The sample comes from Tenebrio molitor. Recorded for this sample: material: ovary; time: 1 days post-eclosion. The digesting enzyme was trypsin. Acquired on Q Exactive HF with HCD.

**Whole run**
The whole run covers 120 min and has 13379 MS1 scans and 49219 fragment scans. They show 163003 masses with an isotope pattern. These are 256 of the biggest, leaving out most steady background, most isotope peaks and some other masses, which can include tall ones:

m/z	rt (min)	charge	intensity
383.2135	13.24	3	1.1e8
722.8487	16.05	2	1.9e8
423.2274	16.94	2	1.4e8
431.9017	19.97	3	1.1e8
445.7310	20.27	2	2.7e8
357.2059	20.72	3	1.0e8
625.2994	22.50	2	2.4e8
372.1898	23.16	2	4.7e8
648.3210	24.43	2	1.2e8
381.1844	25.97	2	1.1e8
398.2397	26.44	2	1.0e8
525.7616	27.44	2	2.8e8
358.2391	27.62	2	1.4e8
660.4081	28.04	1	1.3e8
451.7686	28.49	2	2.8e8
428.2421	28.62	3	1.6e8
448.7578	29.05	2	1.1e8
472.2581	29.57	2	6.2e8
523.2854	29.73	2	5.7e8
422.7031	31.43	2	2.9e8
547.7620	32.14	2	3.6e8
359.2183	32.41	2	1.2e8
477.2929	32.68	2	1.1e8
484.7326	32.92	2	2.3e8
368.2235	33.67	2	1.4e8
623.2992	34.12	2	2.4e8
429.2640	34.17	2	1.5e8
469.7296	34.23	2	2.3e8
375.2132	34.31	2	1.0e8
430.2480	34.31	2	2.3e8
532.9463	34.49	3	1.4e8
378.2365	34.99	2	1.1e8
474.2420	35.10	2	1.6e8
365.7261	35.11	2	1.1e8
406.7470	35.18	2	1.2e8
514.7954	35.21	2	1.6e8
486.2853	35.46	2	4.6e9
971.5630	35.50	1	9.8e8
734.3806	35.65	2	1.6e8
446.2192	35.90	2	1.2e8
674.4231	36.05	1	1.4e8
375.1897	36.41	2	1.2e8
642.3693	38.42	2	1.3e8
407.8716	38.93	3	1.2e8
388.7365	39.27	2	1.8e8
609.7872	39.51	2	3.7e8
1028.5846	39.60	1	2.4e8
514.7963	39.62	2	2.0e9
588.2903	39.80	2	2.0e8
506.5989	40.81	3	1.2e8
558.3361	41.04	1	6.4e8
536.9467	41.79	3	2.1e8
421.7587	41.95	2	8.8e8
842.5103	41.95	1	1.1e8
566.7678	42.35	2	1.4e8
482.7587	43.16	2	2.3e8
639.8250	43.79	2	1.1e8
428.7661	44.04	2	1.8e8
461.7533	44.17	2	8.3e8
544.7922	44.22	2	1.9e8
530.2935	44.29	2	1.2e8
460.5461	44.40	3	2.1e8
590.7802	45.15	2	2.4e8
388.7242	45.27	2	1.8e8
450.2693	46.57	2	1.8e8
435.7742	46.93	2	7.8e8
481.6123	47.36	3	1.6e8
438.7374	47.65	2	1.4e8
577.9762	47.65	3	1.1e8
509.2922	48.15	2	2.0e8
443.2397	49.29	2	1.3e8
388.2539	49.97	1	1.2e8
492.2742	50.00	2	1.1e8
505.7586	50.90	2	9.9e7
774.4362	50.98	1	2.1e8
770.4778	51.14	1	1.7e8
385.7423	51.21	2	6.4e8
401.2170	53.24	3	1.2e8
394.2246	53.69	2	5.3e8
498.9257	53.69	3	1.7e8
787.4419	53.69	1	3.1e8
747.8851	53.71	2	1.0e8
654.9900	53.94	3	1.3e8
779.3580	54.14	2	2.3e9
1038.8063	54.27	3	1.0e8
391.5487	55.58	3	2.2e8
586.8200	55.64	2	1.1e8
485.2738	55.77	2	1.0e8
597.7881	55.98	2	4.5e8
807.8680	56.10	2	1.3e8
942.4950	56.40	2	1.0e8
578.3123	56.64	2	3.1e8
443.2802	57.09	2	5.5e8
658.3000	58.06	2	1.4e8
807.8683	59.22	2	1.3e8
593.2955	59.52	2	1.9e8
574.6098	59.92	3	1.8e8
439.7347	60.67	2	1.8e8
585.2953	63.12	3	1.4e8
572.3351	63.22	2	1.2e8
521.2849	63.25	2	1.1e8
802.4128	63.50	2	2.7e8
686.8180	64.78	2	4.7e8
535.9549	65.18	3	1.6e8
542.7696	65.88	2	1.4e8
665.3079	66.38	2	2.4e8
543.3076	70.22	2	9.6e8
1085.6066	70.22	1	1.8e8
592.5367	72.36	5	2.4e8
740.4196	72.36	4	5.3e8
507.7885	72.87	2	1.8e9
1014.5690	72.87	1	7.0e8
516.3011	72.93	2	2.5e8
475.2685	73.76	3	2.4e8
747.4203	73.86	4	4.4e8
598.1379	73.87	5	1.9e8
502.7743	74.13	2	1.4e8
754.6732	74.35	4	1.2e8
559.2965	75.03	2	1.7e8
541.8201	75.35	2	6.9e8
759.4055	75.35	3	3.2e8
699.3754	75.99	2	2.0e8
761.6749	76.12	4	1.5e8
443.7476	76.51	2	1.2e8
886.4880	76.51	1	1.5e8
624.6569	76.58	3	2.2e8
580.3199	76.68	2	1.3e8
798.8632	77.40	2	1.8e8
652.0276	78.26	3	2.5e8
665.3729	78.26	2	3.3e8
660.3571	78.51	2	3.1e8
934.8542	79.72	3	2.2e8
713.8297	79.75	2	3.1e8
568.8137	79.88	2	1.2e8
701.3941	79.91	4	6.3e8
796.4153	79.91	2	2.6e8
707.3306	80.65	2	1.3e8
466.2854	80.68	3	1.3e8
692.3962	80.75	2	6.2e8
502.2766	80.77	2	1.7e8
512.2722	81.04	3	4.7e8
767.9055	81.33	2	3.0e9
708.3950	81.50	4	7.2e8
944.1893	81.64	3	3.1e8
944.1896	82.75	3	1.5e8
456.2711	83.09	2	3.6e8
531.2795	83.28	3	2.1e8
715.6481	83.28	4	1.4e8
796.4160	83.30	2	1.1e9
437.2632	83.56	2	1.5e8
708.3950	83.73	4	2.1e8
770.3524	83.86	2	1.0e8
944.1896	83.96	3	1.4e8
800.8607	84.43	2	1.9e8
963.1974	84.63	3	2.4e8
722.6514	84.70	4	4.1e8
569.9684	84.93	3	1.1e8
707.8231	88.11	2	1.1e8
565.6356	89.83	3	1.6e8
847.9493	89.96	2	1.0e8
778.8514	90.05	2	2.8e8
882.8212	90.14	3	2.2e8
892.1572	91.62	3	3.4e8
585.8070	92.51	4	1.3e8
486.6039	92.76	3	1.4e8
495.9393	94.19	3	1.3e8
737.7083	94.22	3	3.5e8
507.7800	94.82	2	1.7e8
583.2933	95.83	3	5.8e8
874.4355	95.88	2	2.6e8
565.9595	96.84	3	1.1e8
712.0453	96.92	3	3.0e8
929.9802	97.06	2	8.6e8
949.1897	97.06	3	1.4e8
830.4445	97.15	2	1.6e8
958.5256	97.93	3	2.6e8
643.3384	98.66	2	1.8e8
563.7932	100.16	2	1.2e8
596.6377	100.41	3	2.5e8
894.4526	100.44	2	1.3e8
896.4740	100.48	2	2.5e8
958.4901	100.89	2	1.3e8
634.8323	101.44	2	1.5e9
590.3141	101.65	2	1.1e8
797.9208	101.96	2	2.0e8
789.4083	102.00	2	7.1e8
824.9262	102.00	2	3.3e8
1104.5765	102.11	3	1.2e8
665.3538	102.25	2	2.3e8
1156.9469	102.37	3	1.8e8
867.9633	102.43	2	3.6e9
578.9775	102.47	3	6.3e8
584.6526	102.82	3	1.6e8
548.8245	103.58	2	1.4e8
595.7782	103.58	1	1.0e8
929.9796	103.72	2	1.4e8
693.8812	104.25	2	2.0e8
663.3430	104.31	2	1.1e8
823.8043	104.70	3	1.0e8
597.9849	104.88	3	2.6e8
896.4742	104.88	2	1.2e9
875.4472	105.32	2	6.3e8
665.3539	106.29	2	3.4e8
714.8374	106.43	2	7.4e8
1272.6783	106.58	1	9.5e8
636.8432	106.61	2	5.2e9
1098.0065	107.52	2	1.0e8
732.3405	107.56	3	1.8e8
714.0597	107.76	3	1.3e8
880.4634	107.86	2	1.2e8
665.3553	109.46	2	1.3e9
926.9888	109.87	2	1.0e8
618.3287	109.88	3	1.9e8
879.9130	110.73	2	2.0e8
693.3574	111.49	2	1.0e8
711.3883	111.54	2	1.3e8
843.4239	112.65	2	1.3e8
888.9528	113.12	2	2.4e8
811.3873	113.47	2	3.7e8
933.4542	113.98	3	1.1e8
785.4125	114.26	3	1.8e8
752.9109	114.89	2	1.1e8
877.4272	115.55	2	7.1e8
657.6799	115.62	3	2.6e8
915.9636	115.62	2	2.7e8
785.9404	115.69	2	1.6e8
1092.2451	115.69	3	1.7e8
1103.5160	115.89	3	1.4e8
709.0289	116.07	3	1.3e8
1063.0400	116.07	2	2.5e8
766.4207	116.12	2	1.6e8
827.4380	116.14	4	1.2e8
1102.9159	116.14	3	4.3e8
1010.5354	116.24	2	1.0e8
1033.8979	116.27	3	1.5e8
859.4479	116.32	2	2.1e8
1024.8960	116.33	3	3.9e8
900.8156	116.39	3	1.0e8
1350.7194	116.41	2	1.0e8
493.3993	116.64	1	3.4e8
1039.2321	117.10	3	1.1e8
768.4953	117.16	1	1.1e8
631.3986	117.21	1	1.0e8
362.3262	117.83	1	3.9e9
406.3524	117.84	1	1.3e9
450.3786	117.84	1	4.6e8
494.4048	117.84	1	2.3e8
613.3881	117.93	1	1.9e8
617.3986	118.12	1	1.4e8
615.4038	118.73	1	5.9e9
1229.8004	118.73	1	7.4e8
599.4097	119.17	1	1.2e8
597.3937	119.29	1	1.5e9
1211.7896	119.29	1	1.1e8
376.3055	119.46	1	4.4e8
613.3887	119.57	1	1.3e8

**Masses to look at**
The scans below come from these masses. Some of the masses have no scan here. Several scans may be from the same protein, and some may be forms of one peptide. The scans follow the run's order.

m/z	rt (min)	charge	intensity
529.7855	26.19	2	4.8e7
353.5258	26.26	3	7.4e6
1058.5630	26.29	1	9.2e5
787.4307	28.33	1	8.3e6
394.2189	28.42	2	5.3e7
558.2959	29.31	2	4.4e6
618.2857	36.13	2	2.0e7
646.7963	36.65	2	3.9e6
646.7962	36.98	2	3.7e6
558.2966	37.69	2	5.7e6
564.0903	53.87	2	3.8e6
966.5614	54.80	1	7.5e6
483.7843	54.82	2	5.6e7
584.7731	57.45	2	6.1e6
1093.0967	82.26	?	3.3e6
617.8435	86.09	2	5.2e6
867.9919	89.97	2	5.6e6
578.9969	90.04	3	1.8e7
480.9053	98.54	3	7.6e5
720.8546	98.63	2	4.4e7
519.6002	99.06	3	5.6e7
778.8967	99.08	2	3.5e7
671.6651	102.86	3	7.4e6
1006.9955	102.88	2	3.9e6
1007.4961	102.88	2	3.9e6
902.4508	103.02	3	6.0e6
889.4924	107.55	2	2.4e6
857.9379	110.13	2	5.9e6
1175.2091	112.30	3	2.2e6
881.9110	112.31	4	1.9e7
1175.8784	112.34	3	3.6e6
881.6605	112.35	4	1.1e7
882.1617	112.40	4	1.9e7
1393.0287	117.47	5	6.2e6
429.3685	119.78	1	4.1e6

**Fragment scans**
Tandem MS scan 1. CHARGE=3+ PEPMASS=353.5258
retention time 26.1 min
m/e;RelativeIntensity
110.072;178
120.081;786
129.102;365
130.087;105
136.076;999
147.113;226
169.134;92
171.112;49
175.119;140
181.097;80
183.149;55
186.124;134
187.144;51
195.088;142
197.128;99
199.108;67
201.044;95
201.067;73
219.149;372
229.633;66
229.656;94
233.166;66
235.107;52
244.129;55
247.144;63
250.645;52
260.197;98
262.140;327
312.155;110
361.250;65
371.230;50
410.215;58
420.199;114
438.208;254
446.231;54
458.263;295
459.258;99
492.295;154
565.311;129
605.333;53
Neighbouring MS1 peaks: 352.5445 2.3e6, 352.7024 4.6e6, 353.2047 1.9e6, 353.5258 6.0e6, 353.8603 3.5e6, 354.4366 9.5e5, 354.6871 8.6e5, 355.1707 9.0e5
Sequence: HGVSGYPTLK, probability 99%
Peak identities:
y1 +K 147.11
y2 +L 260.20
y3 +T 361.25
y4^2 +P 229.66
b2 +HG 195.09
b5 +VSG 438.21
y1-18 129.10
y1-17 130.09
b5-18 420.20
a5 410.22
int. GVS 244.13
H immonium 110.07
Y immonium 136.08

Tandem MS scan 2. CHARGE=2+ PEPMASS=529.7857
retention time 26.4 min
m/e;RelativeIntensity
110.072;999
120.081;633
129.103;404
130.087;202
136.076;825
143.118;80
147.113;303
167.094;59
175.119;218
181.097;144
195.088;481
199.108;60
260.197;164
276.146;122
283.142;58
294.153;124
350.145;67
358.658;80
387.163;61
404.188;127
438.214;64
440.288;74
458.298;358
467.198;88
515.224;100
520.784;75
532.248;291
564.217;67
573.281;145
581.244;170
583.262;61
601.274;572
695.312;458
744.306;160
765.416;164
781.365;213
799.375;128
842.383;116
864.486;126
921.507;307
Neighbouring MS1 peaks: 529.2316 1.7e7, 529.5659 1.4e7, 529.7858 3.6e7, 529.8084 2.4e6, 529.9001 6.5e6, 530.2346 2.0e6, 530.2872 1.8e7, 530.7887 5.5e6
The same neutral mass as scan 1, in a different charge state and at about the same time. Recurring here: that scan's b2, b5, y1 and y2.
Sequence: HGVSGYPTLK, probability 99%
Peak identities:
y1 +K 147.11
y2 +L 260.20
y4 +PT 458.30
y7 +SGY 765.42
y8 +V 864.49
y9 +G 921.51
b2 +HG 195.09
b3 +V 294.15
b5 +SG 438.21
b6 +Y 601.27
b8 +PT 799.38
y1-18 129.10
y1-17 130.09
y4-18 440.29
b3-18 276.15
b6-18 583.26
b8-18 781.37
a2 167.09
a6 573.28
parent-18^2 520.78
int. PT-18 181.10
int. PT 199.11
H immonium 110.07
Y immonium 136.08
Apparently also in the isolation window: NSHQNYFYQNDR (3+), giving y1 175.12, y3 404.19, b4 467.20, y4 532.25, b5 581.24, y5 695.31, b6 744.31, y6 842.38

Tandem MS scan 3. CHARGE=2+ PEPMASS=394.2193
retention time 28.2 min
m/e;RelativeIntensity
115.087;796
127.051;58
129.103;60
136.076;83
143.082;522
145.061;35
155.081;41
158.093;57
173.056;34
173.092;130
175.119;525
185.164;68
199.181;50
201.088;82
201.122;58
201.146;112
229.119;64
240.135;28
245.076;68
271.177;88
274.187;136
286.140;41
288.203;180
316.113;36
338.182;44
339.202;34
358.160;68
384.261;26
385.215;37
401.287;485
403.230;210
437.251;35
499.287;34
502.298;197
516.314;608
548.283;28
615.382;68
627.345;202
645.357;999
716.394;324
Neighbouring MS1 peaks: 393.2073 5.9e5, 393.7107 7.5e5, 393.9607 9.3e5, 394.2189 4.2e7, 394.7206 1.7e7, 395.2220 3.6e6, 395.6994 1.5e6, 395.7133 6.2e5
Sequence: AAEDLIR, probability 95%
Peak identities:
y1 +R 175.12
y2 +I 288.20
y3 +L 401.29
y4 +D 516.31
y5 +E 645.36
y6 +A 716.39
b2 +AA 143.08
y1-17 158.09
y2-17 271.18
y3-17 384.26
y4-17 499.29
y5-18 627.35
a2 115.09
parent-18^2 385.22
int. AE-28 173.09
int. AE 201.09
int. DL-28 201.12
int. DL 229.12
int. ED 245.08
int. AED 316.11
int. EDL 358.16

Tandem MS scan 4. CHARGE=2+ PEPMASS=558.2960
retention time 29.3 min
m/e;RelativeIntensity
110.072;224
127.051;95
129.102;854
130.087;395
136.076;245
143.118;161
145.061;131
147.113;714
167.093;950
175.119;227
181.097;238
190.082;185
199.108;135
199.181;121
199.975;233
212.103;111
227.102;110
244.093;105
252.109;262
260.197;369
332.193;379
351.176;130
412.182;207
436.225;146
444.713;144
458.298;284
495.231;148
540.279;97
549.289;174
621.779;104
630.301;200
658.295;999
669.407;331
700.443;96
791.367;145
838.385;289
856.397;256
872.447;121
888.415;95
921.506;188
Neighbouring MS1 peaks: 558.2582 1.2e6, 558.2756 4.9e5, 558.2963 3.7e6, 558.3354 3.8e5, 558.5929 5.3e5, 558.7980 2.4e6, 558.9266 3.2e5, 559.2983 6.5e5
Compared with scan 2, this peptide measures about 57.02 Da heavier. Recurring here: that scan's y1, y2, y4 and y9. Moved by the same mass: scan 2's b2 to 252.11, b3 to 351.18, b5 to 495.23, b6 to 658.30, b8 to 856.40.
Sequence: (cam)-HGVSGYPTLK, probability 60%; H(cam)GVSGYPTLK, probability 30%
Same sequence; the site is what is uncertain.
Peak identities (best match):
y1 +K 147.11
y2 +L 260.20
y4 +PT 458.30
y9 921.51
b2 +(cam)-HG 252.11
b3 +V 351.18
b5 +SG 495.23
b6 +Y 658.30
b8 +PT 856.40
y1-18 129.10
y1-17 130.09
b8-18 838.39
a1 167.09
a6 630.30
parent-18^2 549.29
int. SG-18 127.05
int. SG 145.06
int. PT-18 181.10
int. PT 199.11
H immonium 110.07
Y immonium 136.08

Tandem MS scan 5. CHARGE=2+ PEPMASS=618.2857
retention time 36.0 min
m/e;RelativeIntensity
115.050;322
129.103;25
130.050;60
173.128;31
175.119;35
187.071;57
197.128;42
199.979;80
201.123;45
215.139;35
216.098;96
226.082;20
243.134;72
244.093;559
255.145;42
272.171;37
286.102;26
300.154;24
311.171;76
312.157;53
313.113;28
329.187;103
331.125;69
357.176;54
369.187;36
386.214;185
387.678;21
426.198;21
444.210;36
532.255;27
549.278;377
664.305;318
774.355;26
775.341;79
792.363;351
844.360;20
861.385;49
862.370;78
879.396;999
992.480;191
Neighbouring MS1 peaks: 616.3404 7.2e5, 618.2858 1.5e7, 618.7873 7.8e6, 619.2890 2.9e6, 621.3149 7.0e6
Sequence: GGELSQDYGGPR, probability 99%
Peak identities:
y1 +R 175.12
y2 +P 272.17
y4 +GG 386.21
y5 +Y 549.28
y6 +D 664.31
y7 +Q 792.36
y8 +S 879.40
y9 +L 992.48
b2 +GG 115.05
b3 +E 244.09
b4 +L 357.18
b5 +S 444.21
y2-17 255.15
y4-17 369.19
y5-17 532.26
y7-18 774.36
y7-17 775.34
y7-18^2 387.68
y8-18 861.39
y8-17 862.37
b3-18 226.08
b5-18 426.20
a3 216.10
int. LS-28 173.13
int. GE 187.07
int. LS 201.12
int. EL-28 215.14
int. EL 243.13
int. GEL 300.15
int. SQD-18 313.11
int. SQD 331.13

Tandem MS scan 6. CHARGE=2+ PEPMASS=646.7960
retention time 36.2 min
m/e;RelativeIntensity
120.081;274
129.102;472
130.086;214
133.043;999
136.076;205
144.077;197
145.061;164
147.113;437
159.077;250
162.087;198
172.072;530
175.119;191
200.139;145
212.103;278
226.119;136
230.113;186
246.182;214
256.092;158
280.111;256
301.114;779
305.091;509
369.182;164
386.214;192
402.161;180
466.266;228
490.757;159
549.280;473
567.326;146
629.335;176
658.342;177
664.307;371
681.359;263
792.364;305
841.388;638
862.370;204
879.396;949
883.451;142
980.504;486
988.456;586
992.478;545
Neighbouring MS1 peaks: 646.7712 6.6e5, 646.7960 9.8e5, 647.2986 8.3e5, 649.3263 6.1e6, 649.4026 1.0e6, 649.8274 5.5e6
Against scan 5, this peptide measures about 57.02 Da heavier. Recurring here: scan 5's y1, y4, y5, y6, y7, y8 and y9. Moved by the same mass: that scan's b2 to 172.07, b3 to 301.11.
Sequence: (cam)-GGELSQDYGGPR, probability 70%
Peak identities:
y1 +R 175.12
y4 +GGP 386.21
y5 +Y 549.28
y6 +D 664.31
y7 +Q 792.36
y8 +S 879.40
y9 +L 992.48
b2 +(cam)-GG 172.07
b3 +E 301.11
y8-17 862.37
a2 144.08
int. GGP 212.10
Y immonium 136.08

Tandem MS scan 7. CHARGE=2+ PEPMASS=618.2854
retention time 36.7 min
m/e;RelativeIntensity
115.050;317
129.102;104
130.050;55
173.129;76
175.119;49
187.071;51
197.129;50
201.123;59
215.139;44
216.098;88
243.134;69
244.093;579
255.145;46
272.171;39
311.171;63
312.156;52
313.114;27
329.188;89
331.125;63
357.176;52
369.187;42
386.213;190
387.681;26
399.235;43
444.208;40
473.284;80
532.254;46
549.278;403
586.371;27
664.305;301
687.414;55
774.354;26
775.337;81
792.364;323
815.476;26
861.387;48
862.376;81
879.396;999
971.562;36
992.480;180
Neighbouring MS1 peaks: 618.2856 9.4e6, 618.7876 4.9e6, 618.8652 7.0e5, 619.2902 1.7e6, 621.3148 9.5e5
Same precursor as scan 5. The peaks in common include that scan's y1, y2, y4, y5, y6, y7, y8 and y9.
Sequence: GGELSQDYGGPR, probability 99%
Peak identities:
y1 +R 175.12
y2 +P 272.17
y4 +GG 386.21
y5 +Y 549.28
y6 +D 664.31
y7 +Q 792.36
y8 +S 879.40
y9 +L 992.48
b2 +GG 115.05
b3 +E 244.09
b4 +L 357.18
b5 +S 444.21
y2-17 255.15
y4-17 369.19
y5-17 532.25
y7-18 774.35
y7-17 775.34
y7-18^2 387.68
y8-18 861.39
y8-17 862.38
a3 216.10
int. LS-28 173.13
int. GE 187.07
int. LS 201.12
int. EL-28 215.14
int. EL 243.13
int. SQD-18 313.11
int. SQD 331.13

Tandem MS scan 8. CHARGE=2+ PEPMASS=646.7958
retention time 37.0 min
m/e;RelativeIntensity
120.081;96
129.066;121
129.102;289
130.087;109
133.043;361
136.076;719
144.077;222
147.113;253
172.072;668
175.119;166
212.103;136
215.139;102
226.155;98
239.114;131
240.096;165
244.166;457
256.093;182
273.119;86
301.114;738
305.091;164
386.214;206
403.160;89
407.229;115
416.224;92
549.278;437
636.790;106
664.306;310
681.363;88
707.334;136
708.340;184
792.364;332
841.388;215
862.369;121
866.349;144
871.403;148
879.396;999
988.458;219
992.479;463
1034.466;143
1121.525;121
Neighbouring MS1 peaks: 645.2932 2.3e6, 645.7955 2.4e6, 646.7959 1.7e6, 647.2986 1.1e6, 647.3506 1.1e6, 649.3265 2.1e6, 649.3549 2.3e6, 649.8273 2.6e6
Against scan 5, the neutral mass is about 57.02 Da heavier. The peaks in common include that scan's y1, y4, y5, y6, y7, y8 and y9. Moved by the same mass: scan 5's b2 to 172.07, b3 to 301.11.
Sequence: (cam)-GGELSQDYGGPR, probability 70%
Peak identities:
y1 +R 175.12
y4 +GGP 386.21
y5 +Y 549.28
y6 +D 664.31
y7 +Q 792.36
y8 +S 879.40
y9 +L 992.48
y10 +E 1121.53
b2 +(cam)-GG 172.07
b3 +E 301.11
y8-17 862.37
a2 144.08
a3 273.12
int. GGP 212.10
Y immonium 136.08

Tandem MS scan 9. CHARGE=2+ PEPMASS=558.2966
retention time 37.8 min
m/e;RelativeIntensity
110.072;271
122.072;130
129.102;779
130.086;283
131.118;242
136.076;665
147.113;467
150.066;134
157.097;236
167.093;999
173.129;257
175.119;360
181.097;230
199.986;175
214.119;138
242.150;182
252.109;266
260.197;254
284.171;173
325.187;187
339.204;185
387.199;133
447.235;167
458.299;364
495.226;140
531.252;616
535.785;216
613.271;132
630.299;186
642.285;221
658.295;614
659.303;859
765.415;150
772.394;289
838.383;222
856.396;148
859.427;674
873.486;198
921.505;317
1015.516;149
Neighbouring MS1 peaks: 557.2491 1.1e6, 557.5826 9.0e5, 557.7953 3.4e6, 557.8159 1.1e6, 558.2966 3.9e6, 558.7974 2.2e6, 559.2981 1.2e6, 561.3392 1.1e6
Sequence: (cam)-HGVSGYPTLK, probability 45%; H(cam)GVSGYPTLK, probability 40%
Same sequence; the site is what is uncertain.
Peak identities (best match):
y1 +K 147.11
y2 +L 260.20
y4 +PT 458.30
y7 +SGY 765.42
y9 +GV 921.51
b2 +(cam)-HG 252.11
b5 +VSG 495.23
b6 +Y 658.30
b8 +PT 856.40
y1-18 129.10
y1-17 130.09
b8-18 838.38
a1 167.09
a6 630.30
int. GV 157.10
H immonium 110.07
Y immonium 136.08

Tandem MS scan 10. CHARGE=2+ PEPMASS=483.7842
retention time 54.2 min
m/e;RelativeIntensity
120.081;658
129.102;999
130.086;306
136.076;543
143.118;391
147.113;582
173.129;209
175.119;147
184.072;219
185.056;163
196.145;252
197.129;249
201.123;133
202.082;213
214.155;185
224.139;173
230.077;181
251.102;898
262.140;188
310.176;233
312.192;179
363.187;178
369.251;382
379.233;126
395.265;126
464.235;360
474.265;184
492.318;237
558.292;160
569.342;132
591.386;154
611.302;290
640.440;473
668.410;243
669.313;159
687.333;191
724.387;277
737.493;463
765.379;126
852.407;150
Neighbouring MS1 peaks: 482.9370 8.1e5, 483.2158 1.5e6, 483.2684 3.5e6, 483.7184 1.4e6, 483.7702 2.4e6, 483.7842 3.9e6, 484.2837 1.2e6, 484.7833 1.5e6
Sequence: NDPPIALVK, probability 90%
Peak identities:
y1 +K 147.11
y6 640.44
y7 +P 737.49
y7^2 369.25
b2 +ND 230.08
y1-18 129.10
y1-17 130.09
a2 202.08
int. PPIA 379.23
int. PIAL 395.27
int. PPIAL 492.32
int. PPIALV 591.39
Apparently also in the isolation window: QLLFTTDK (2+), giving y2 262.14, y3 363.19, y4 464.24, y5 611.30, y6 724.39

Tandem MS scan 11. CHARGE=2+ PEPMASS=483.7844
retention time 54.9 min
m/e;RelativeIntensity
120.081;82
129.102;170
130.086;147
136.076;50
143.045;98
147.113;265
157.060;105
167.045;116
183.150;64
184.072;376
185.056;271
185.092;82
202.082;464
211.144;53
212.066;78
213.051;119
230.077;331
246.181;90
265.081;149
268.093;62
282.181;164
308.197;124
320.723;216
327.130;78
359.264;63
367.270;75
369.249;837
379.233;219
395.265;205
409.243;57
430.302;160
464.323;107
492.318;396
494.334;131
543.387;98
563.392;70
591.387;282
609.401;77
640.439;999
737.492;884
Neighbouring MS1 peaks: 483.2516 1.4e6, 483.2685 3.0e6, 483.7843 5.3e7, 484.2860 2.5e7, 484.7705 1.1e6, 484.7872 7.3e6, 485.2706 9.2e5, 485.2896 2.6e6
The same precursor as scan 10. Recurring here: scan 10's b2, y1, y6, y7 and y7^2.
Sequence: NDPPIALVK, probability 99%
Peak identities:
y1 +K 147.11
y2 +V 246.18
y3 +L 359.26
y4 +A 430.30
y5 +I 543.39
y6 +P 640.44
y6^2 320.72
y7 +P 737.49
y7^2 369.25
b2 +ND 230.08
b3 +P 327.13
y1-18 129.10
y1-17 130.09
b2-18 212.07
b2-17 213.05
a2 202.08
int. PI-28 183.15
int. PI 211.14
int. PIA 282.18
int. PPI 308.20
int. PPIA 379.23
int. PIAL 395.27
int. PPIAL 492.32
int. PIALV 494.33
int. PPIALV 591.39

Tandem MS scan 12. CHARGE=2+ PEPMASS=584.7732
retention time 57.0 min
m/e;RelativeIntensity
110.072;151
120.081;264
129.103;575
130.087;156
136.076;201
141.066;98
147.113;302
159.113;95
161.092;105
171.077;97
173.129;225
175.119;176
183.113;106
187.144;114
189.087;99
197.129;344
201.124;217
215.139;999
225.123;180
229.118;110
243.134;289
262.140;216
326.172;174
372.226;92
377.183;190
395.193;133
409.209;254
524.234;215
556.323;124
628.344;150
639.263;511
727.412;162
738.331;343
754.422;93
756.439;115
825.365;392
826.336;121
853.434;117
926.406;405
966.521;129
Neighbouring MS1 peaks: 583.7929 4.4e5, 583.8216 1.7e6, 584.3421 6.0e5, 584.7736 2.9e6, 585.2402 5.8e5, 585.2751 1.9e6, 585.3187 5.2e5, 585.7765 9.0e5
Sequence: ELTSVDDFDK, probability 99%
Peak identities:
y1 +K 147.11
y2 +D 262.14
y3 +F 409.21
y4 +D 524.23
y5 +D 639.26
y6 +V 738.33
y7 +S 825.37
y8 +T 926.41
b2 +EL 243.13
y1-18 129.10
y1-17 130.09
b2-18 225.12
b3-18 326.17
a2 215.14
int. TS-28 161.09
int. TS-18 171.08
int. TS 189.09
F immonium 120.08

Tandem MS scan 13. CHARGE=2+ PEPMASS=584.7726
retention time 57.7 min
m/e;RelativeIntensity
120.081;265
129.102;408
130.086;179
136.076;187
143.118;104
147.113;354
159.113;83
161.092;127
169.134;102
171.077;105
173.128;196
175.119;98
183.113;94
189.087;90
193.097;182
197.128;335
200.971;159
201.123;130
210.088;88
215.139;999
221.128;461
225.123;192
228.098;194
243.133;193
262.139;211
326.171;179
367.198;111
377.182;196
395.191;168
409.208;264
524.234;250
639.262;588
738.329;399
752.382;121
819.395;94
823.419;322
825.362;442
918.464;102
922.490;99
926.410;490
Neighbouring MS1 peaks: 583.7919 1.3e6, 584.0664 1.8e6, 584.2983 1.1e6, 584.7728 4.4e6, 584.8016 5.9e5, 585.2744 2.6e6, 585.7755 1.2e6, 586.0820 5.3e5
The same precursor as scan 12. The peaks in common include scan 12's y1, y2, y3, y4, y5, y6, y7 and y8.
Sequence: ELTSVDDFDK, probability 99%
Peak identities:
y1 +K 147.11
y2 +D 262.14
y3 +F 409.21
y4 +D 524.23
y5 +D 639.26
y6 +V 738.33
y7 +S 825.36
y8 +T 926.41
b2 +EL 243.13
y1-18 129.10
y1-17 130.09
b2-18 225.12
b3-18 326.17
a2 215.14
int. TS-28 161.09
int. TS-18 171.08
int. TS 189.09
F immonium 120.08

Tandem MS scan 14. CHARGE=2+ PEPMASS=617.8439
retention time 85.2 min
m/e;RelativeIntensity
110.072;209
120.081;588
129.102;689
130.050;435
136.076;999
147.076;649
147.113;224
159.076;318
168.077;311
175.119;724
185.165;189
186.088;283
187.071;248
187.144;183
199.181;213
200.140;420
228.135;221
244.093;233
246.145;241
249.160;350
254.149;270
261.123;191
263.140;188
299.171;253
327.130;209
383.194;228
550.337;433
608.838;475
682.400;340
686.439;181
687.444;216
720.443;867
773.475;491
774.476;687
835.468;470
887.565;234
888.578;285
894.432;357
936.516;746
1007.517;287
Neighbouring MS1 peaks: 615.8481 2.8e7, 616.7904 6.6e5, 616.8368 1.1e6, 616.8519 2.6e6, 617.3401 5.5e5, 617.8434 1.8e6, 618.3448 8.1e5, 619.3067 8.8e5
Sequence: QGITDGIVLYR, probability 99%
Peak identities:
y1 +R 175.12
y4 +VLY 550.34
y6 +GI 720.44
y7 +D 835.47
y8 +T 936.52
b2 +QG 186.09
b3 +I 299.17
b2-18 168.08
b4-17 383.19
parent-18^2 608.84
Y immonium 136.08

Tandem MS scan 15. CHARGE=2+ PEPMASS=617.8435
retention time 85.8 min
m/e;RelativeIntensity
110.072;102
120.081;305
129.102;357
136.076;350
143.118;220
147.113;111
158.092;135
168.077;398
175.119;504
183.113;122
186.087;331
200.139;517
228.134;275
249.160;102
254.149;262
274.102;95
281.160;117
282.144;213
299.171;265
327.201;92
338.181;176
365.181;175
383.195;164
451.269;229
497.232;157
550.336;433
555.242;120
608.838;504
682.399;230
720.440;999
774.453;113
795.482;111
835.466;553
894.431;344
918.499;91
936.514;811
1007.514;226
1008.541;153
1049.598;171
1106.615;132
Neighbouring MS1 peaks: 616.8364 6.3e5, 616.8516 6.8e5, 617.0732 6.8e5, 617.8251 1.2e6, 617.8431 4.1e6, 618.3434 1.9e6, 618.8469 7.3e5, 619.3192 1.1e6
The same precursor as scan 14. The peaks in common include scan 14's b2, b3, y1, y4, y6, y7 and y8.
Sequence: QGITDGIVLYR, probability 99%
Peak identities:
y1 +R 175.12
y2 +Y 338.18
y3 +L 451.27
y4 +V 550.34
y6 +GI 720.44
y7 +D 835.47
y8 +T 936.51
y9 +I 1049.60
y10 +G 1106.62
b2 +QG 186.09
b3 +I 299.17
y8-18 918.50
b2-18 168.08
b3-18 281.16
b3-17 282.14
b4-17 383.20
b5-18 497.23
b6-17 555.24
a2 158.09
parent-18^2 608.84
int. TDG 274.10
Y immonium 136.08

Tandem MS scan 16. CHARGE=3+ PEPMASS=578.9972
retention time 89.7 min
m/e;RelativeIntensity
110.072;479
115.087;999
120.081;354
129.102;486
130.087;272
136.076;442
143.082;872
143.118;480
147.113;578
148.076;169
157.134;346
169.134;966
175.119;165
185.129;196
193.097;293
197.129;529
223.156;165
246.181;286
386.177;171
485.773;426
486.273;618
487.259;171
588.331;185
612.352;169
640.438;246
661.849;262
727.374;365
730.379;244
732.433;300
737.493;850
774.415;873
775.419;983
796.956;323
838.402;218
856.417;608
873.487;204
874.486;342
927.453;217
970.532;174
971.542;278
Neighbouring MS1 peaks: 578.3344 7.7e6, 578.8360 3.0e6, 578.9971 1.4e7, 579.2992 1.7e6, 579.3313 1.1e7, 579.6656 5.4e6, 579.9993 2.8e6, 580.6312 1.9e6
Compared with scan 11, this peptide measures about 768.42 Da heavier. Recurring here: that scan's y1, y2, y6 and y7.
Sequence: AAEDLIRNDPPIALVK, probability 90%
Peak identities:
y1 +K 147.11
y2 +V 246.18
y6 640.44
y7 +P 737.49
y13^2 732.43
y14^2 +E 796.96
b2 +AA 143.08
y1-18 129.10
y1-17 130.09
a2 115.09
int. RND 386.18

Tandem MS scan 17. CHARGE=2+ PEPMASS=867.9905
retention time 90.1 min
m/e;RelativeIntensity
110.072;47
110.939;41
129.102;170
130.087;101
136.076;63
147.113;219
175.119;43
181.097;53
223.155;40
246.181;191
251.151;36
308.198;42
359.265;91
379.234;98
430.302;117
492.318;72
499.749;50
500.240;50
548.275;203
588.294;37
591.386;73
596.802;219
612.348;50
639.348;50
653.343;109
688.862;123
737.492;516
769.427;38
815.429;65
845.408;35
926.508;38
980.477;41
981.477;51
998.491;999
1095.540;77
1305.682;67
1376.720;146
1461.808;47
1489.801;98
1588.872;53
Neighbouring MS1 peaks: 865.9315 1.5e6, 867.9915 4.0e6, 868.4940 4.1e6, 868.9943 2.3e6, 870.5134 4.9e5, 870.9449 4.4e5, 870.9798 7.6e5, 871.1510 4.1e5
Same neutral mass as scan 16, in a different charge state and at about the same time. The peaks in common include that scan's y1, y2 and y7.
Sequence: AAEDLIRNDPPIALVK, probability 99%
Peak identities:
y1 +K 147.11
y2 +V 246.18
y3 +L 359.27
y4 +A 430.30
y7 +PPI 737.49
b5 500.24
b7 +IR 769.43
b9 +ND 998.49
b9^2 499.75
b10 +P 1095.54
b10^2 548.28
b11^2 +P 596.80
b12 +I 1305.68
b12^2 653.34
b13 +A 1376.72
b13^2 688.86
b14 +L 1489.80
b15 +V 1588.87
y1-18 129.10
y1-17 130.09
b9-18 980.48
b11-17^2 588.29
a14 1461.81
int. PPI 308.20
int. PPIA 379.23
int. PPIAL 492.32
int. PPIALV 591.39
b9-18+i 981.48

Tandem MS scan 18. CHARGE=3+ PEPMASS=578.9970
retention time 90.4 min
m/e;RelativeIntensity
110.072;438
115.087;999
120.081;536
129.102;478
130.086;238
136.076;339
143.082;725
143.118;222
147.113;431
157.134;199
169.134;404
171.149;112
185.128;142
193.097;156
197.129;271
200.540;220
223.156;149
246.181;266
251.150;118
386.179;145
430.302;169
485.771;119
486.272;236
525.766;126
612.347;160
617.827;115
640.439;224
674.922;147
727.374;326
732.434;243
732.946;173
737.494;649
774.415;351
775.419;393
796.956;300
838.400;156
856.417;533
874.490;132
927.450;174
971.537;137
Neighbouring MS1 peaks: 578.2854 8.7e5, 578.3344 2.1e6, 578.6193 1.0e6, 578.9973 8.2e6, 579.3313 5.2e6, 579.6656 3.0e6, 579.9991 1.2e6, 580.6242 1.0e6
The same precursor as scan 16. Recurring here: that scan's b2, y1, y2, y6, y7, y13^2 and y14^2.
Sequence: AAEDLIRNDPPIALVK, probability 99%
Peak identities:
y1 +K 147.11
y2 +V 246.18
y4 +AL 430.30
y6 +PI 640.44
y7 +P 737.49
y12^2 674.92
y13^2 +D 732.43
y14^2 +E 796.96
b2 +AA 143.08
y1-18 129.10
y1-17 130.09
a2 115.09
int. RND 386.18

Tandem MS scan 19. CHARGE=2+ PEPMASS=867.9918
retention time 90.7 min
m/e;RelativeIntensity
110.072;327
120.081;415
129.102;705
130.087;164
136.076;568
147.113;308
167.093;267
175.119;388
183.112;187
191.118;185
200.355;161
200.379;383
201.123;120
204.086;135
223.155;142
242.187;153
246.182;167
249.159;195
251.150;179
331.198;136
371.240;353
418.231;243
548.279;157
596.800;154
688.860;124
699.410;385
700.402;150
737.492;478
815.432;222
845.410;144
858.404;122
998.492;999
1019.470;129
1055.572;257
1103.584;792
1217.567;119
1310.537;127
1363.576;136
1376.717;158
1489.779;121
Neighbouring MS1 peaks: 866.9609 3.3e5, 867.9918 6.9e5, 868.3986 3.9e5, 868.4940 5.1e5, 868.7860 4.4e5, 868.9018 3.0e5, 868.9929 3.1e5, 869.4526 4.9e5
The same neutral mass as scan 18, in a different charge state and at about the same time. Recurring here: that scan's y1, y2 and y7.
Sequence: AAEDLIRNDPPIALVK, probability 90%
Peak identities:
y1 +K 147.11
y2 +V 246.18
y7 737.49
b9 998.49
b10^2 +P 548.28
b11^2 +P 596.80
b13 +IA 1376.72
b13^2 688.86
y1-18 129.10
y1-17 130.09

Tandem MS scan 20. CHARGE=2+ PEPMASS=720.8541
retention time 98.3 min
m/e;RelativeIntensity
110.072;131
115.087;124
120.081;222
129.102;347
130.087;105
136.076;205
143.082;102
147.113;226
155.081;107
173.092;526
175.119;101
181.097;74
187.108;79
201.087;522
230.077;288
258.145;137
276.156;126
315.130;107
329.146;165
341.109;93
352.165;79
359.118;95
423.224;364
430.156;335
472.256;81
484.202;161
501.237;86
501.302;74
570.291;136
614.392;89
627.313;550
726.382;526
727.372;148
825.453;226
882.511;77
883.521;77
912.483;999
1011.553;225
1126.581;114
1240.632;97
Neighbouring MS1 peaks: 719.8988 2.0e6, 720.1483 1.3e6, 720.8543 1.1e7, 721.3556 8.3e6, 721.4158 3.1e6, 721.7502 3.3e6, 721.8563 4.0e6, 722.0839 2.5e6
Sequence: AENDVSVVGFFEK, probability 99%
Peak identities:
y1 +K 147.11
y2 +E 276.16
y3 +F 423.22
y4 +F 570.29
y5 +G 627.31
y6 +V 726.38
y7 +V 825.45
y8 +S 912.48
y9 +V 1011.55
y10 +D 1126.58
y11 +N 1240.63
b2 +AE 201.09
b3 +N 315.13
b4 +D 430.16
y1-18 129.10
y1-17 130.09
y2-18 258.15
a2 173.09
int. VS 187.11
int. ND 230.08
int. NDV 329.15
int. END-18 341.11
int. GFF 352.17
int. END 359.12
F immonium 120.08

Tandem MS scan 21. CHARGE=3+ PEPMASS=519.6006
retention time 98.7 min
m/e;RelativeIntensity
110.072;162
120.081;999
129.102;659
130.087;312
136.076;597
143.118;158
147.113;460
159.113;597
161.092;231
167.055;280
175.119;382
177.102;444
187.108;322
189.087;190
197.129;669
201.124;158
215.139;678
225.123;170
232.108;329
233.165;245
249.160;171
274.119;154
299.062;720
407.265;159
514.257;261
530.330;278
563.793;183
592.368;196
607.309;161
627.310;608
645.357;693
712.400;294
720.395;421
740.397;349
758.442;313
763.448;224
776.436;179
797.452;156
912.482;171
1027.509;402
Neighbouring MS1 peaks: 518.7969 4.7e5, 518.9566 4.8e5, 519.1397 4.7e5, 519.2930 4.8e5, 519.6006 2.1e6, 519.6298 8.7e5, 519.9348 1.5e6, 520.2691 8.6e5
Against scan 12, the neutral mass is about 388.25 Da heavier. The peaks in common include that scan's y1. Shifted by that mass: scan 12's y3 to 797.45 (y6 here), y4 to 912.48 (y7 here), y5 to 1027.51 (y8 here).
Sequence: ELTSVDDFDKFLK, probability 99%
Peak identities:
y1 +K 147.11
y3 +FL 407.27
y6 +FDK 797.45
y7 +D 912.48
y8 +D 1027.51
y8^2 514.26
y9^2 +V 563.79
y10^2 +S 607.31
y1-18 129.10
y1-17 130.09
b2-18 225.12
a2 215.14
F immonium 120.08

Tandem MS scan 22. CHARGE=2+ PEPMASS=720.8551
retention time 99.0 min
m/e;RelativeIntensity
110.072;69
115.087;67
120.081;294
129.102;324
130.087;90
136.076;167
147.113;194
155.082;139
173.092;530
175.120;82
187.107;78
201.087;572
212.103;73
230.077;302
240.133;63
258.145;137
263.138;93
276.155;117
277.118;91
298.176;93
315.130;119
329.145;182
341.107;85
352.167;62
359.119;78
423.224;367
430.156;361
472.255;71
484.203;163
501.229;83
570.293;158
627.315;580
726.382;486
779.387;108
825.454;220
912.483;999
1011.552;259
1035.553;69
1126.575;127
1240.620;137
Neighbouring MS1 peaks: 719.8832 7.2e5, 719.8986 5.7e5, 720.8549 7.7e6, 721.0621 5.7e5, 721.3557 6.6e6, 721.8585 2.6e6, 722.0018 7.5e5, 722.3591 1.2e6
Same precursor as scan 20. Shared peaks include scan 20's y4, y5, y6, y7, y8, y9, y10 and y11.
Sequence: AENDVSVVGFFEK, probability 99%
Peak identities:
y1 +K 147.11
y2 +E 276.16
y3 +F 423.22
y4 +F 570.29
y5 +G 627.32
y6 +V 726.38
y7 +V 825.45
y8 +S 912.48
y9 +V 1011.55
y10 +D 1126.58
y11 +N 1240.62
b2 +AE 201.09
b3 +N 315.13
b4 +D 430.16
y1-18 129.10
y1-17 130.09
y2-18 258.15
a2 173.09
int. VS 187.11
int. ND 230.08
int. FE 277.12
int. NDV 329.15
int. END-18 341.11
int. GFF 352.17
int. END 359.12
F immonium 120.08

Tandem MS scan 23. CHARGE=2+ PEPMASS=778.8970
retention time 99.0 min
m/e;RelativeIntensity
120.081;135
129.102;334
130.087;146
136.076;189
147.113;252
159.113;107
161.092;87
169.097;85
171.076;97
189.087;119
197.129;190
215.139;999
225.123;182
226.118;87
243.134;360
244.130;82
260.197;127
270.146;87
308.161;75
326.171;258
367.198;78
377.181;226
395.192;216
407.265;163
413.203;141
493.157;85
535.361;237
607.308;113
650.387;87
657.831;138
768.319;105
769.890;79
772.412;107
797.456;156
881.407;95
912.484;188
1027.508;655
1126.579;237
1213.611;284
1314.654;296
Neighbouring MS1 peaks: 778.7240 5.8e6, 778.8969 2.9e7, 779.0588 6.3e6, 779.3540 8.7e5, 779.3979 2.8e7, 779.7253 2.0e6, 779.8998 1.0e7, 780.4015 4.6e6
The same neutral mass as scan 21, in a different charge state and at about the same time. The peaks in common include that scan's y1, y3, y6, y7, y8 and y10^2.
Sequence: ELTSVDDFDKFLK, probability 99%
Peak identities:
y1 +K 147.11
y2 +L 260.20
y3 +F 407.27
y4 +K 535.36
y5 +D 650.39
y6 +F 797.46
y7 +D 912.48
y8 +D 1027.51
y9 +V 1126.58
y10 +S 1213.61
y10^2 607.31
y11 +T 1314.65
y11^2 657.83
b2 +EL 243.13
y1-18 129.10
y1-17 130.09
b2-18 225.12
b3-18 326.17
b4-18 413.20
a2 215.14
parent-18^2 769.89
int. TS-28 161.09
int. TS-18 171.08
int. TS 189.09
int. DK 244.13
int. DDFD 493.16
F immonium 120.08

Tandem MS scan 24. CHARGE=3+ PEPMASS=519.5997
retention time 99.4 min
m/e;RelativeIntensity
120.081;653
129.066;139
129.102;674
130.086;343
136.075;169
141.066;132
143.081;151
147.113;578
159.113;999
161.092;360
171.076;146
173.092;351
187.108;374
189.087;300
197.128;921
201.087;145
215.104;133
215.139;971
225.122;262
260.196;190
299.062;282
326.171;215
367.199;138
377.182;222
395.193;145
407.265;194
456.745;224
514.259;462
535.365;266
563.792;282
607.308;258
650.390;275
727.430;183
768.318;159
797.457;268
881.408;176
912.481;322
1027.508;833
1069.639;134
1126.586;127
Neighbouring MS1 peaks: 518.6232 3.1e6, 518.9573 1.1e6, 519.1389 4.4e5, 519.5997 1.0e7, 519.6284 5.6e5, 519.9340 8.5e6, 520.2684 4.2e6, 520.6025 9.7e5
Same neutral mass as scan 23, in a different charge state and at about the same time. Shared peaks include that scan's y3, y4, y5, y6, y7, y8, y9 and y10^2.
Sequence: ELTSVDDFDKFLK, probability 99%
Peak identities:
y1 +K 147.11
y2 +L 260.20
y3 +F 407.27
y4 +K 535.37
y5 +D 650.39
y6 +F 797.46
y7 +D 912.48
y7^2 456.75
y8 +D 1027.51
y8^2 514.26
y9 +V 1126.59
y9^2 563.79
y10^2 +S 607.31
y1-18 129.10
y1-17 130.09
b2-18 225.12
b3-18 326.17
a2 215.14
int. SV-28 159.11
int. TS-28 161.09
int. TS-18 171.08
int. SV 187.11
int. TS 189.09
int. VD 215.10
F immonium 120.08

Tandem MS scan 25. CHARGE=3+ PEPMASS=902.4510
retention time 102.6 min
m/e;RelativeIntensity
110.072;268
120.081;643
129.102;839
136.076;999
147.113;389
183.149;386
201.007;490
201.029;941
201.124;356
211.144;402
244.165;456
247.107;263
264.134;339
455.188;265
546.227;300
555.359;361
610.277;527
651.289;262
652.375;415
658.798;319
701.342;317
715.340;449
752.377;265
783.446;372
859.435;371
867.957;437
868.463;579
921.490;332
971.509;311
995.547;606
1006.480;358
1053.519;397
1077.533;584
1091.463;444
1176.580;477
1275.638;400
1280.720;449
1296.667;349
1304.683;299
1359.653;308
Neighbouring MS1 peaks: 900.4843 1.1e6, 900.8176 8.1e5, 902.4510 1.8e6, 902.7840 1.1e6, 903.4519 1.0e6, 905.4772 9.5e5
Sequence: KSDNRNDFQNPLVVAYYGVDYVK at M+1, probability 90%
Peak identities:
y1 +K 147.11
y8 1006.48
y9 +A 1077.53
y10 +V 1176.58
y11 +V 1275.64
b6 715.34
b10^2 610.28
b11^2 +P 658.80
y1-18 129.10
int. AYYG 455.19
F immonium 120.08
Y immonium 136.08

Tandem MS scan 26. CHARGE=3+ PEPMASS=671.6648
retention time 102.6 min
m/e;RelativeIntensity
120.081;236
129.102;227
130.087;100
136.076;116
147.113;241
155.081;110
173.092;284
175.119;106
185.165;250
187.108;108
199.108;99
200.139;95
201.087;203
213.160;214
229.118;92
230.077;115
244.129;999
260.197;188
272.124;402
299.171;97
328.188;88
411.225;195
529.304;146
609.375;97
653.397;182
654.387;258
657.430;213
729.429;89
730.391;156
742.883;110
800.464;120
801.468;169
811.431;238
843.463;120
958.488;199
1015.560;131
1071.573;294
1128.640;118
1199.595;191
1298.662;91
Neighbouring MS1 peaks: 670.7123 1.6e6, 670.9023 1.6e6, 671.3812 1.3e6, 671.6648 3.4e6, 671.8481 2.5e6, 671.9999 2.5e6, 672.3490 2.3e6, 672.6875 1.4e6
Compared with scan 22, this peptide measures about 572.28 Da heavier. Shared peaks include that scan's b2 and y1. Shifted by that mass: that scan's y5 to 1199.60 (y10 here), y6 to 1298.66 (y11 here).
Sequence: AENDVSVVGFFEKESDLK, probability 90%
Peak identities:
y1 +K 147.11
y2 +L 260.20
y10 1199.60
y11 +V 1298.66
y13^2 +SV 742.88
b2 +AE 201.09
y1-18 129.10
y1-17 130.09
a2 173.09
F immonium 120.08

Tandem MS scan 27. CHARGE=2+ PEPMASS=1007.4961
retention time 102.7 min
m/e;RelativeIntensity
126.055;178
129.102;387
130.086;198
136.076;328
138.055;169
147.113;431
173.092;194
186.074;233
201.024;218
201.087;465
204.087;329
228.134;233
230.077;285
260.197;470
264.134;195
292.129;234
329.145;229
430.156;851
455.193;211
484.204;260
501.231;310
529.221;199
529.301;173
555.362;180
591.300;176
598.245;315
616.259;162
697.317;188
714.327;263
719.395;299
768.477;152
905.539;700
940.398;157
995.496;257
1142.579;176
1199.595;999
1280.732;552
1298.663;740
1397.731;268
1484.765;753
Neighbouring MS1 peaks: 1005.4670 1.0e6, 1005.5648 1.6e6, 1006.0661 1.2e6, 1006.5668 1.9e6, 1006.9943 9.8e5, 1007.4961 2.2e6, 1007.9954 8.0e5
Sequence: AENDVSVVGFFEKESDLK at M+1, probability 99%
Peak identities:
y1 +K 147.11
y2 +L 260.20
y5 +ESD 591.30
y6 +K 719.40
y8 +FE 995.50
y9 +F 1142.58
y10 +G 1199.60
y11 +V 1298.66
y12 +V 1397.73
y13 +S 1484.77
b2 +AE 201.09
b4 +ND 430.16
b5 +V 529.22
b6 +S 616.26
y1-18 129.10
y1-17 130.09
b6-18 598.25
b7-18 697.32
a2 173.09
a5 501.23
int. ND 230.08
int. NDV 329.15

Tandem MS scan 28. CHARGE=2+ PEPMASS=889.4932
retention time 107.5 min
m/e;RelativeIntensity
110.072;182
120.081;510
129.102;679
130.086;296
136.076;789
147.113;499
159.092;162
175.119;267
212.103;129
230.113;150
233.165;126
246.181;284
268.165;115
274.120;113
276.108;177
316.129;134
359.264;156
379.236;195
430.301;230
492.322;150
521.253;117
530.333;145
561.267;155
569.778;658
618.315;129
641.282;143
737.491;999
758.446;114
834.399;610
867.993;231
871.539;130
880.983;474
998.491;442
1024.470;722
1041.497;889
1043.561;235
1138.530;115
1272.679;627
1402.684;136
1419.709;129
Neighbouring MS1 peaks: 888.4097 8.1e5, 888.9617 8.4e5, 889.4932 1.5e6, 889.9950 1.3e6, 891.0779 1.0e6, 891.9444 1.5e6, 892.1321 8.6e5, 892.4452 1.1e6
Sequence: not identified

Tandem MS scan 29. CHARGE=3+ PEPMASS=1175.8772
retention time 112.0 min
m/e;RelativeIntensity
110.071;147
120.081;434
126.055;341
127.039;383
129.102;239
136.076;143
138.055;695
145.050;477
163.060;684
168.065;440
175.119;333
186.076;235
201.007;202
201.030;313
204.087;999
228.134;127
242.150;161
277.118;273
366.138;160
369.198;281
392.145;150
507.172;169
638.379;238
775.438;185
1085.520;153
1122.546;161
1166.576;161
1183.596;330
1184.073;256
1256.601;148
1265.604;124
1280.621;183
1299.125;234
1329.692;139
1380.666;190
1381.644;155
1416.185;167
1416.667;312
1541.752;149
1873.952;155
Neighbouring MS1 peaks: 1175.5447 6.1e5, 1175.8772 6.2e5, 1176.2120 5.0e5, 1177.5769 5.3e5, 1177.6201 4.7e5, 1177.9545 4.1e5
Sequence: FEDDSVAYSGSPVTGEINDFINNNYHGLVGHR at M+2, probability 90%
Peak identities:
y1 +R 175.12
y3 +GH 369.20
y6 +GLV 638.38
y7 +H 775.44
y10 +NNY 1166.58
y11 +N 1280.62
y19^2 1085.52
y21^2 +PV 1183.60
y24^2 +SGS 1299.13
y25^2 +Y 1380.67
y26^2 +A 1416.19
b2 +FE 277.12
b3 +D 392.15
b4 +D 507.17
H immonium 110.07
F immonium 120.08
Y immonium 136.08

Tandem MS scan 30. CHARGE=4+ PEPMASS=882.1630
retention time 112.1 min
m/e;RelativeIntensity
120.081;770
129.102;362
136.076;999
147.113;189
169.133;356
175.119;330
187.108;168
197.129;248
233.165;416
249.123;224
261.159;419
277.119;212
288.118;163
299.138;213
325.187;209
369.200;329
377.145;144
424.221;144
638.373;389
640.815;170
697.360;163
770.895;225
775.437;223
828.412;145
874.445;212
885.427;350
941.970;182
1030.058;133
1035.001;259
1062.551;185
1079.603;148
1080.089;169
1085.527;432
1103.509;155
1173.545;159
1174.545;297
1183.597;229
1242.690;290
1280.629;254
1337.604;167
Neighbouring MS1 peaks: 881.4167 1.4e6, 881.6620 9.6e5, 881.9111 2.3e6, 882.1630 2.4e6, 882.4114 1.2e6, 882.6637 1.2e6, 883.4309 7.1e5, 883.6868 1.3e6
Sequence: FEDDSVAYSGSPVTGEINDFINNNYHGLVGHR at M+2, probability 90%
Peak identities:
y1 +R 175.12
y3 +GH 369.20
y6 +GLV 638.37
y7 +H 775.44
y11 1280.63
y11^2 640.82
y12^2 +I 697.36
y13^2 +F 770.90
y14^2 +D 828.41
y15^2 +N 885.43
y16^2 +I 941.97
y18^2 +GE 1035.00
y19^2 +T 1085.53
y21^2 +PV 1183.60
b2 +FE 277.12
a2 249.12
int. PV-28 169.13
int. SV 187.11
int. PV 197.13
int. FI-28 233.17
int. FI 261.16
int. TGE 288.12
int. NDF 377.15
F immonium 120.08
Y immonium 136.08

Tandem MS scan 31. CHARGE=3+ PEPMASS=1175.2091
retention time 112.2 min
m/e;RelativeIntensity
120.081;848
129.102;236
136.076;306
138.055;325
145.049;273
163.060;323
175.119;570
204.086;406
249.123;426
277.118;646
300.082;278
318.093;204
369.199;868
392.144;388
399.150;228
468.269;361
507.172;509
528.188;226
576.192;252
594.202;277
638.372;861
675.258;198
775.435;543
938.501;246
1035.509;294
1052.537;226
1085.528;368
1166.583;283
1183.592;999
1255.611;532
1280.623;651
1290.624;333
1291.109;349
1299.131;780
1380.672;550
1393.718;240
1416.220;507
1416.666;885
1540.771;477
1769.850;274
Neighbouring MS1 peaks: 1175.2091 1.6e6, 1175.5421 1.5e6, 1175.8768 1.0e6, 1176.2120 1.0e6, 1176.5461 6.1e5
Sequence: FEDDSVAYSGSPVTGEINDFINNNYHGLVGHR, probability 99%
Peak identities:
y1 +R 175.12
y3 +GH 369.20
y4 +V 468.27
y6 +GL 638.37
y7 +H 775.44
y8 +Y 938.50
y9 +N 1052.54
y10 +N 1166.58
y11 +N 1280.62
y12 +I 1393.72
y13 +F 1540.77
y15 +ND 1769.85
y19^2 1085.53
y21^2 +PV 1183.59
y23^2 +GS 1255.61
y24^2 +S 1299.13
y25^2 +Y 1380.67
b2 +FE 277.12
b3 +D 392.14
b4 +D 507.17
b5 +S 594.20
y9-17 1035.51
y24-17^2 1290.62
b5-18 576.19
b6-18 675.26
a2 249.12
int. DDS-18 300.08
int. DDS 318.09
F immonium 120.08
Y immonium 136.08

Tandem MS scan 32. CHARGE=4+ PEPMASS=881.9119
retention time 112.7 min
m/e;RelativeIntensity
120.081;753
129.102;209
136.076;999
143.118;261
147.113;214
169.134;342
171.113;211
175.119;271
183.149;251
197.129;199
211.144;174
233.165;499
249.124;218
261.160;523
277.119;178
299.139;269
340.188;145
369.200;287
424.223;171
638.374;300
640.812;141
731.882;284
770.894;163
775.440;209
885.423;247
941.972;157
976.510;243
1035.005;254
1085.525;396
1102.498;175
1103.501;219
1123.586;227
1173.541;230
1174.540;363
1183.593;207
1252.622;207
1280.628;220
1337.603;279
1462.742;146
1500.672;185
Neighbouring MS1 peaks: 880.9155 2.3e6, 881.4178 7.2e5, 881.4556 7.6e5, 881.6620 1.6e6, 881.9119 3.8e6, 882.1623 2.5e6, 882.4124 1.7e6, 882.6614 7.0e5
Sequence: FEDDSVAYSGSPVTGEINDFINNNYHGLVGHR at M+1, probability 90%
Peak identities:
y1 +R 175.12
y3 +GH 369.20
y6 +GLV 638.37
y7 +H 775.44
y11 1280.63
y11^2 640.81
y13^2 +FI 770.89
y15^2 +ND 885.42
y16^2 +I 941.97
y18^2 +GE 1035.01
y19^2 +T 1085.53
y21^2 +PV 1183.59
b2 +FE 277.12
a2 249.12
int. VA-28 143.12
int. PV-28 169.13
int. VA 171.11
int. PV 197.13
int. FI-28 233.17
int. FI 261.16
F immonium 120.08
Y immonium 136.08

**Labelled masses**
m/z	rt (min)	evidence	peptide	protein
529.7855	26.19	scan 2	HGVSGYPTLK	Xaa-Pro dipeptidase (A0A8J6HBC0)
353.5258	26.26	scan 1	HGVSGYPTLK	Xaa-Pro dipeptidase (A0A8J6HBC0)
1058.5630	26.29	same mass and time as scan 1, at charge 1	HGVSGYPTLK	Xaa-Pro dipeptidase (A0A8J6HBC0)
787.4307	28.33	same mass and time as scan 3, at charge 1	AAEDLIR	Xaa-Pro dipeptidase (A0A8J6HBC0)
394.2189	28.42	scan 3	AAEDLIR	Xaa-Pro dipeptidase (A0A8J6HBC0)
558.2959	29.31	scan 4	(cam)-HGVSGYPTLK (site uncertain)	Xaa-Pro dipeptidase (A0A8J6HBC0)
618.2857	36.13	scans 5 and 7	GGELSQDYGGPR	Xaa-Pro dipeptidase (A0A8J6HBC0)
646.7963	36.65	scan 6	(cam)-GGELSQDYGGPR (uncertain)	Xaa-Pro dipeptidase (A0A8J6HBC0), if the peptide is right
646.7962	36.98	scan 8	(cam)-GGELSQDYGGPR (uncertain)	Xaa-Pro dipeptidase (A0A8J6HBC0), if the peptide is right
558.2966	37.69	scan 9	(cam)-HGVSGYPTLK (site uncertain)	Xaa-Pro dipeptidase (A0A8J6HBC0)
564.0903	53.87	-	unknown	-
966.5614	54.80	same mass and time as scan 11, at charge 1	NDPPIALVK	Xaa-Pro dipeptidase (A0A8J6HBC0)
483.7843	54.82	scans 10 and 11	NDPPIALVK	Xaa-Pro dipeptidase (A0A8J6HBC0)
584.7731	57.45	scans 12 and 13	ELTSVDDFDK	Xaa-Pro dipeptidase (A0A8J6HBC0)
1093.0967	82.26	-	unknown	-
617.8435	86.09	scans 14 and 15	QGITDGIVLYR	Xaa-Pro dipeptidase (A0A8J6HBC0)
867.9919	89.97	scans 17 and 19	AAEDLIRNDPPIALVK	Xaa-Pro dipeptidase (A0A8J6HBC0)
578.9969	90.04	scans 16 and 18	AAEDLIRNDPPIALVK	Xaa-Pro dipeptidase (A0A8J6HBC0)
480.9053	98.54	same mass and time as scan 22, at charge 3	AENDVSVVGFFEK	Xaa-Pro dipeptidase (A0A8J6HBC0)
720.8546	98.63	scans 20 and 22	AENDVSVVGFFEK	Xaa-Pro dipeptidase (A0A8J6HBC0)
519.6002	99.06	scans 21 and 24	ELTSVDDFDKFLK	Xaa-Pro dipeptidase (A0A8J6HBC0)
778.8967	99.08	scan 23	ELTSVDDFDKFLK	Xaa-Pro dipeptidase (A0A8J6HBC0)
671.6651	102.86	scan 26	AENDVSVVGFFEKESDLK	Xaa-Pro dipeptidase (A0A8J6HBC0)
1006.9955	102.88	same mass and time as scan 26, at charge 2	AENDVSVVGFFEKESDLK	Xaa-Pro dipeptidase (A0A8J6HBC0)
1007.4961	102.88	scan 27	AENDVSVVGFFEKESDLK at M+1	Xaa-Pro dipeptidase (A0A8J6HBC0)
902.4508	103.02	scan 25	KSDNRNDFQNPLVVAYYGVDYVK at M+1	Xaa-Pro dipeptidase (A0A8J6HBC0)
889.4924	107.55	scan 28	unknown	-
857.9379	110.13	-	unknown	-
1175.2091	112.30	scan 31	FEDDSVAYSGSPVTGEINDFINNNYHGLVGHR	Xaa-Pro dipeptidase (A0A8J6HBC0)
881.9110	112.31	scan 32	FEDDSVAYSGSPVTGEINDFINNNYHGLVGHR at M+1	Xaa-Pro dipeptidase (A0A8J6HBC0)
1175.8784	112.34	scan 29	FEDDSVAYSGSPVTGEINDFINNNYHGLVGHR at M+2	Xaa-Pro dipeptidase (A0A8J6HBC0)
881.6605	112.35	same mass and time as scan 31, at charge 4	FEDDSVAYSGSPVTGEINDFINNNYHGLVGHR	Xaa-Pro dipeptidase (A0A8J6HBC0)
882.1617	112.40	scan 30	FEDDSVAYSGSPVTGEINDFINNNYHGLVGHR at M+2	Xaa-Pro dipeptidase (A0A8J6HBC0)
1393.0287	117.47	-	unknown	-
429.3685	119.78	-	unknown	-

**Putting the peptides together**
- Scans 1, 2, 3, 4, 5, 7, 9, 10, 11, 12, 13, 14, 15, 16, 17, 18, 19, 20, 21, 22, 23, 24, 25, 26, 27, 29, 30, 31 and 32: 12 peptides of Xaa-Pro dipeptidase (GEV33_007111, A0A8J6HBC0). These scans cover residues 63-78, 92-101, 105-116, 135-165, 193-203 and 211-265 of its 2178 residues. Scans 6 and 8 may belong here too.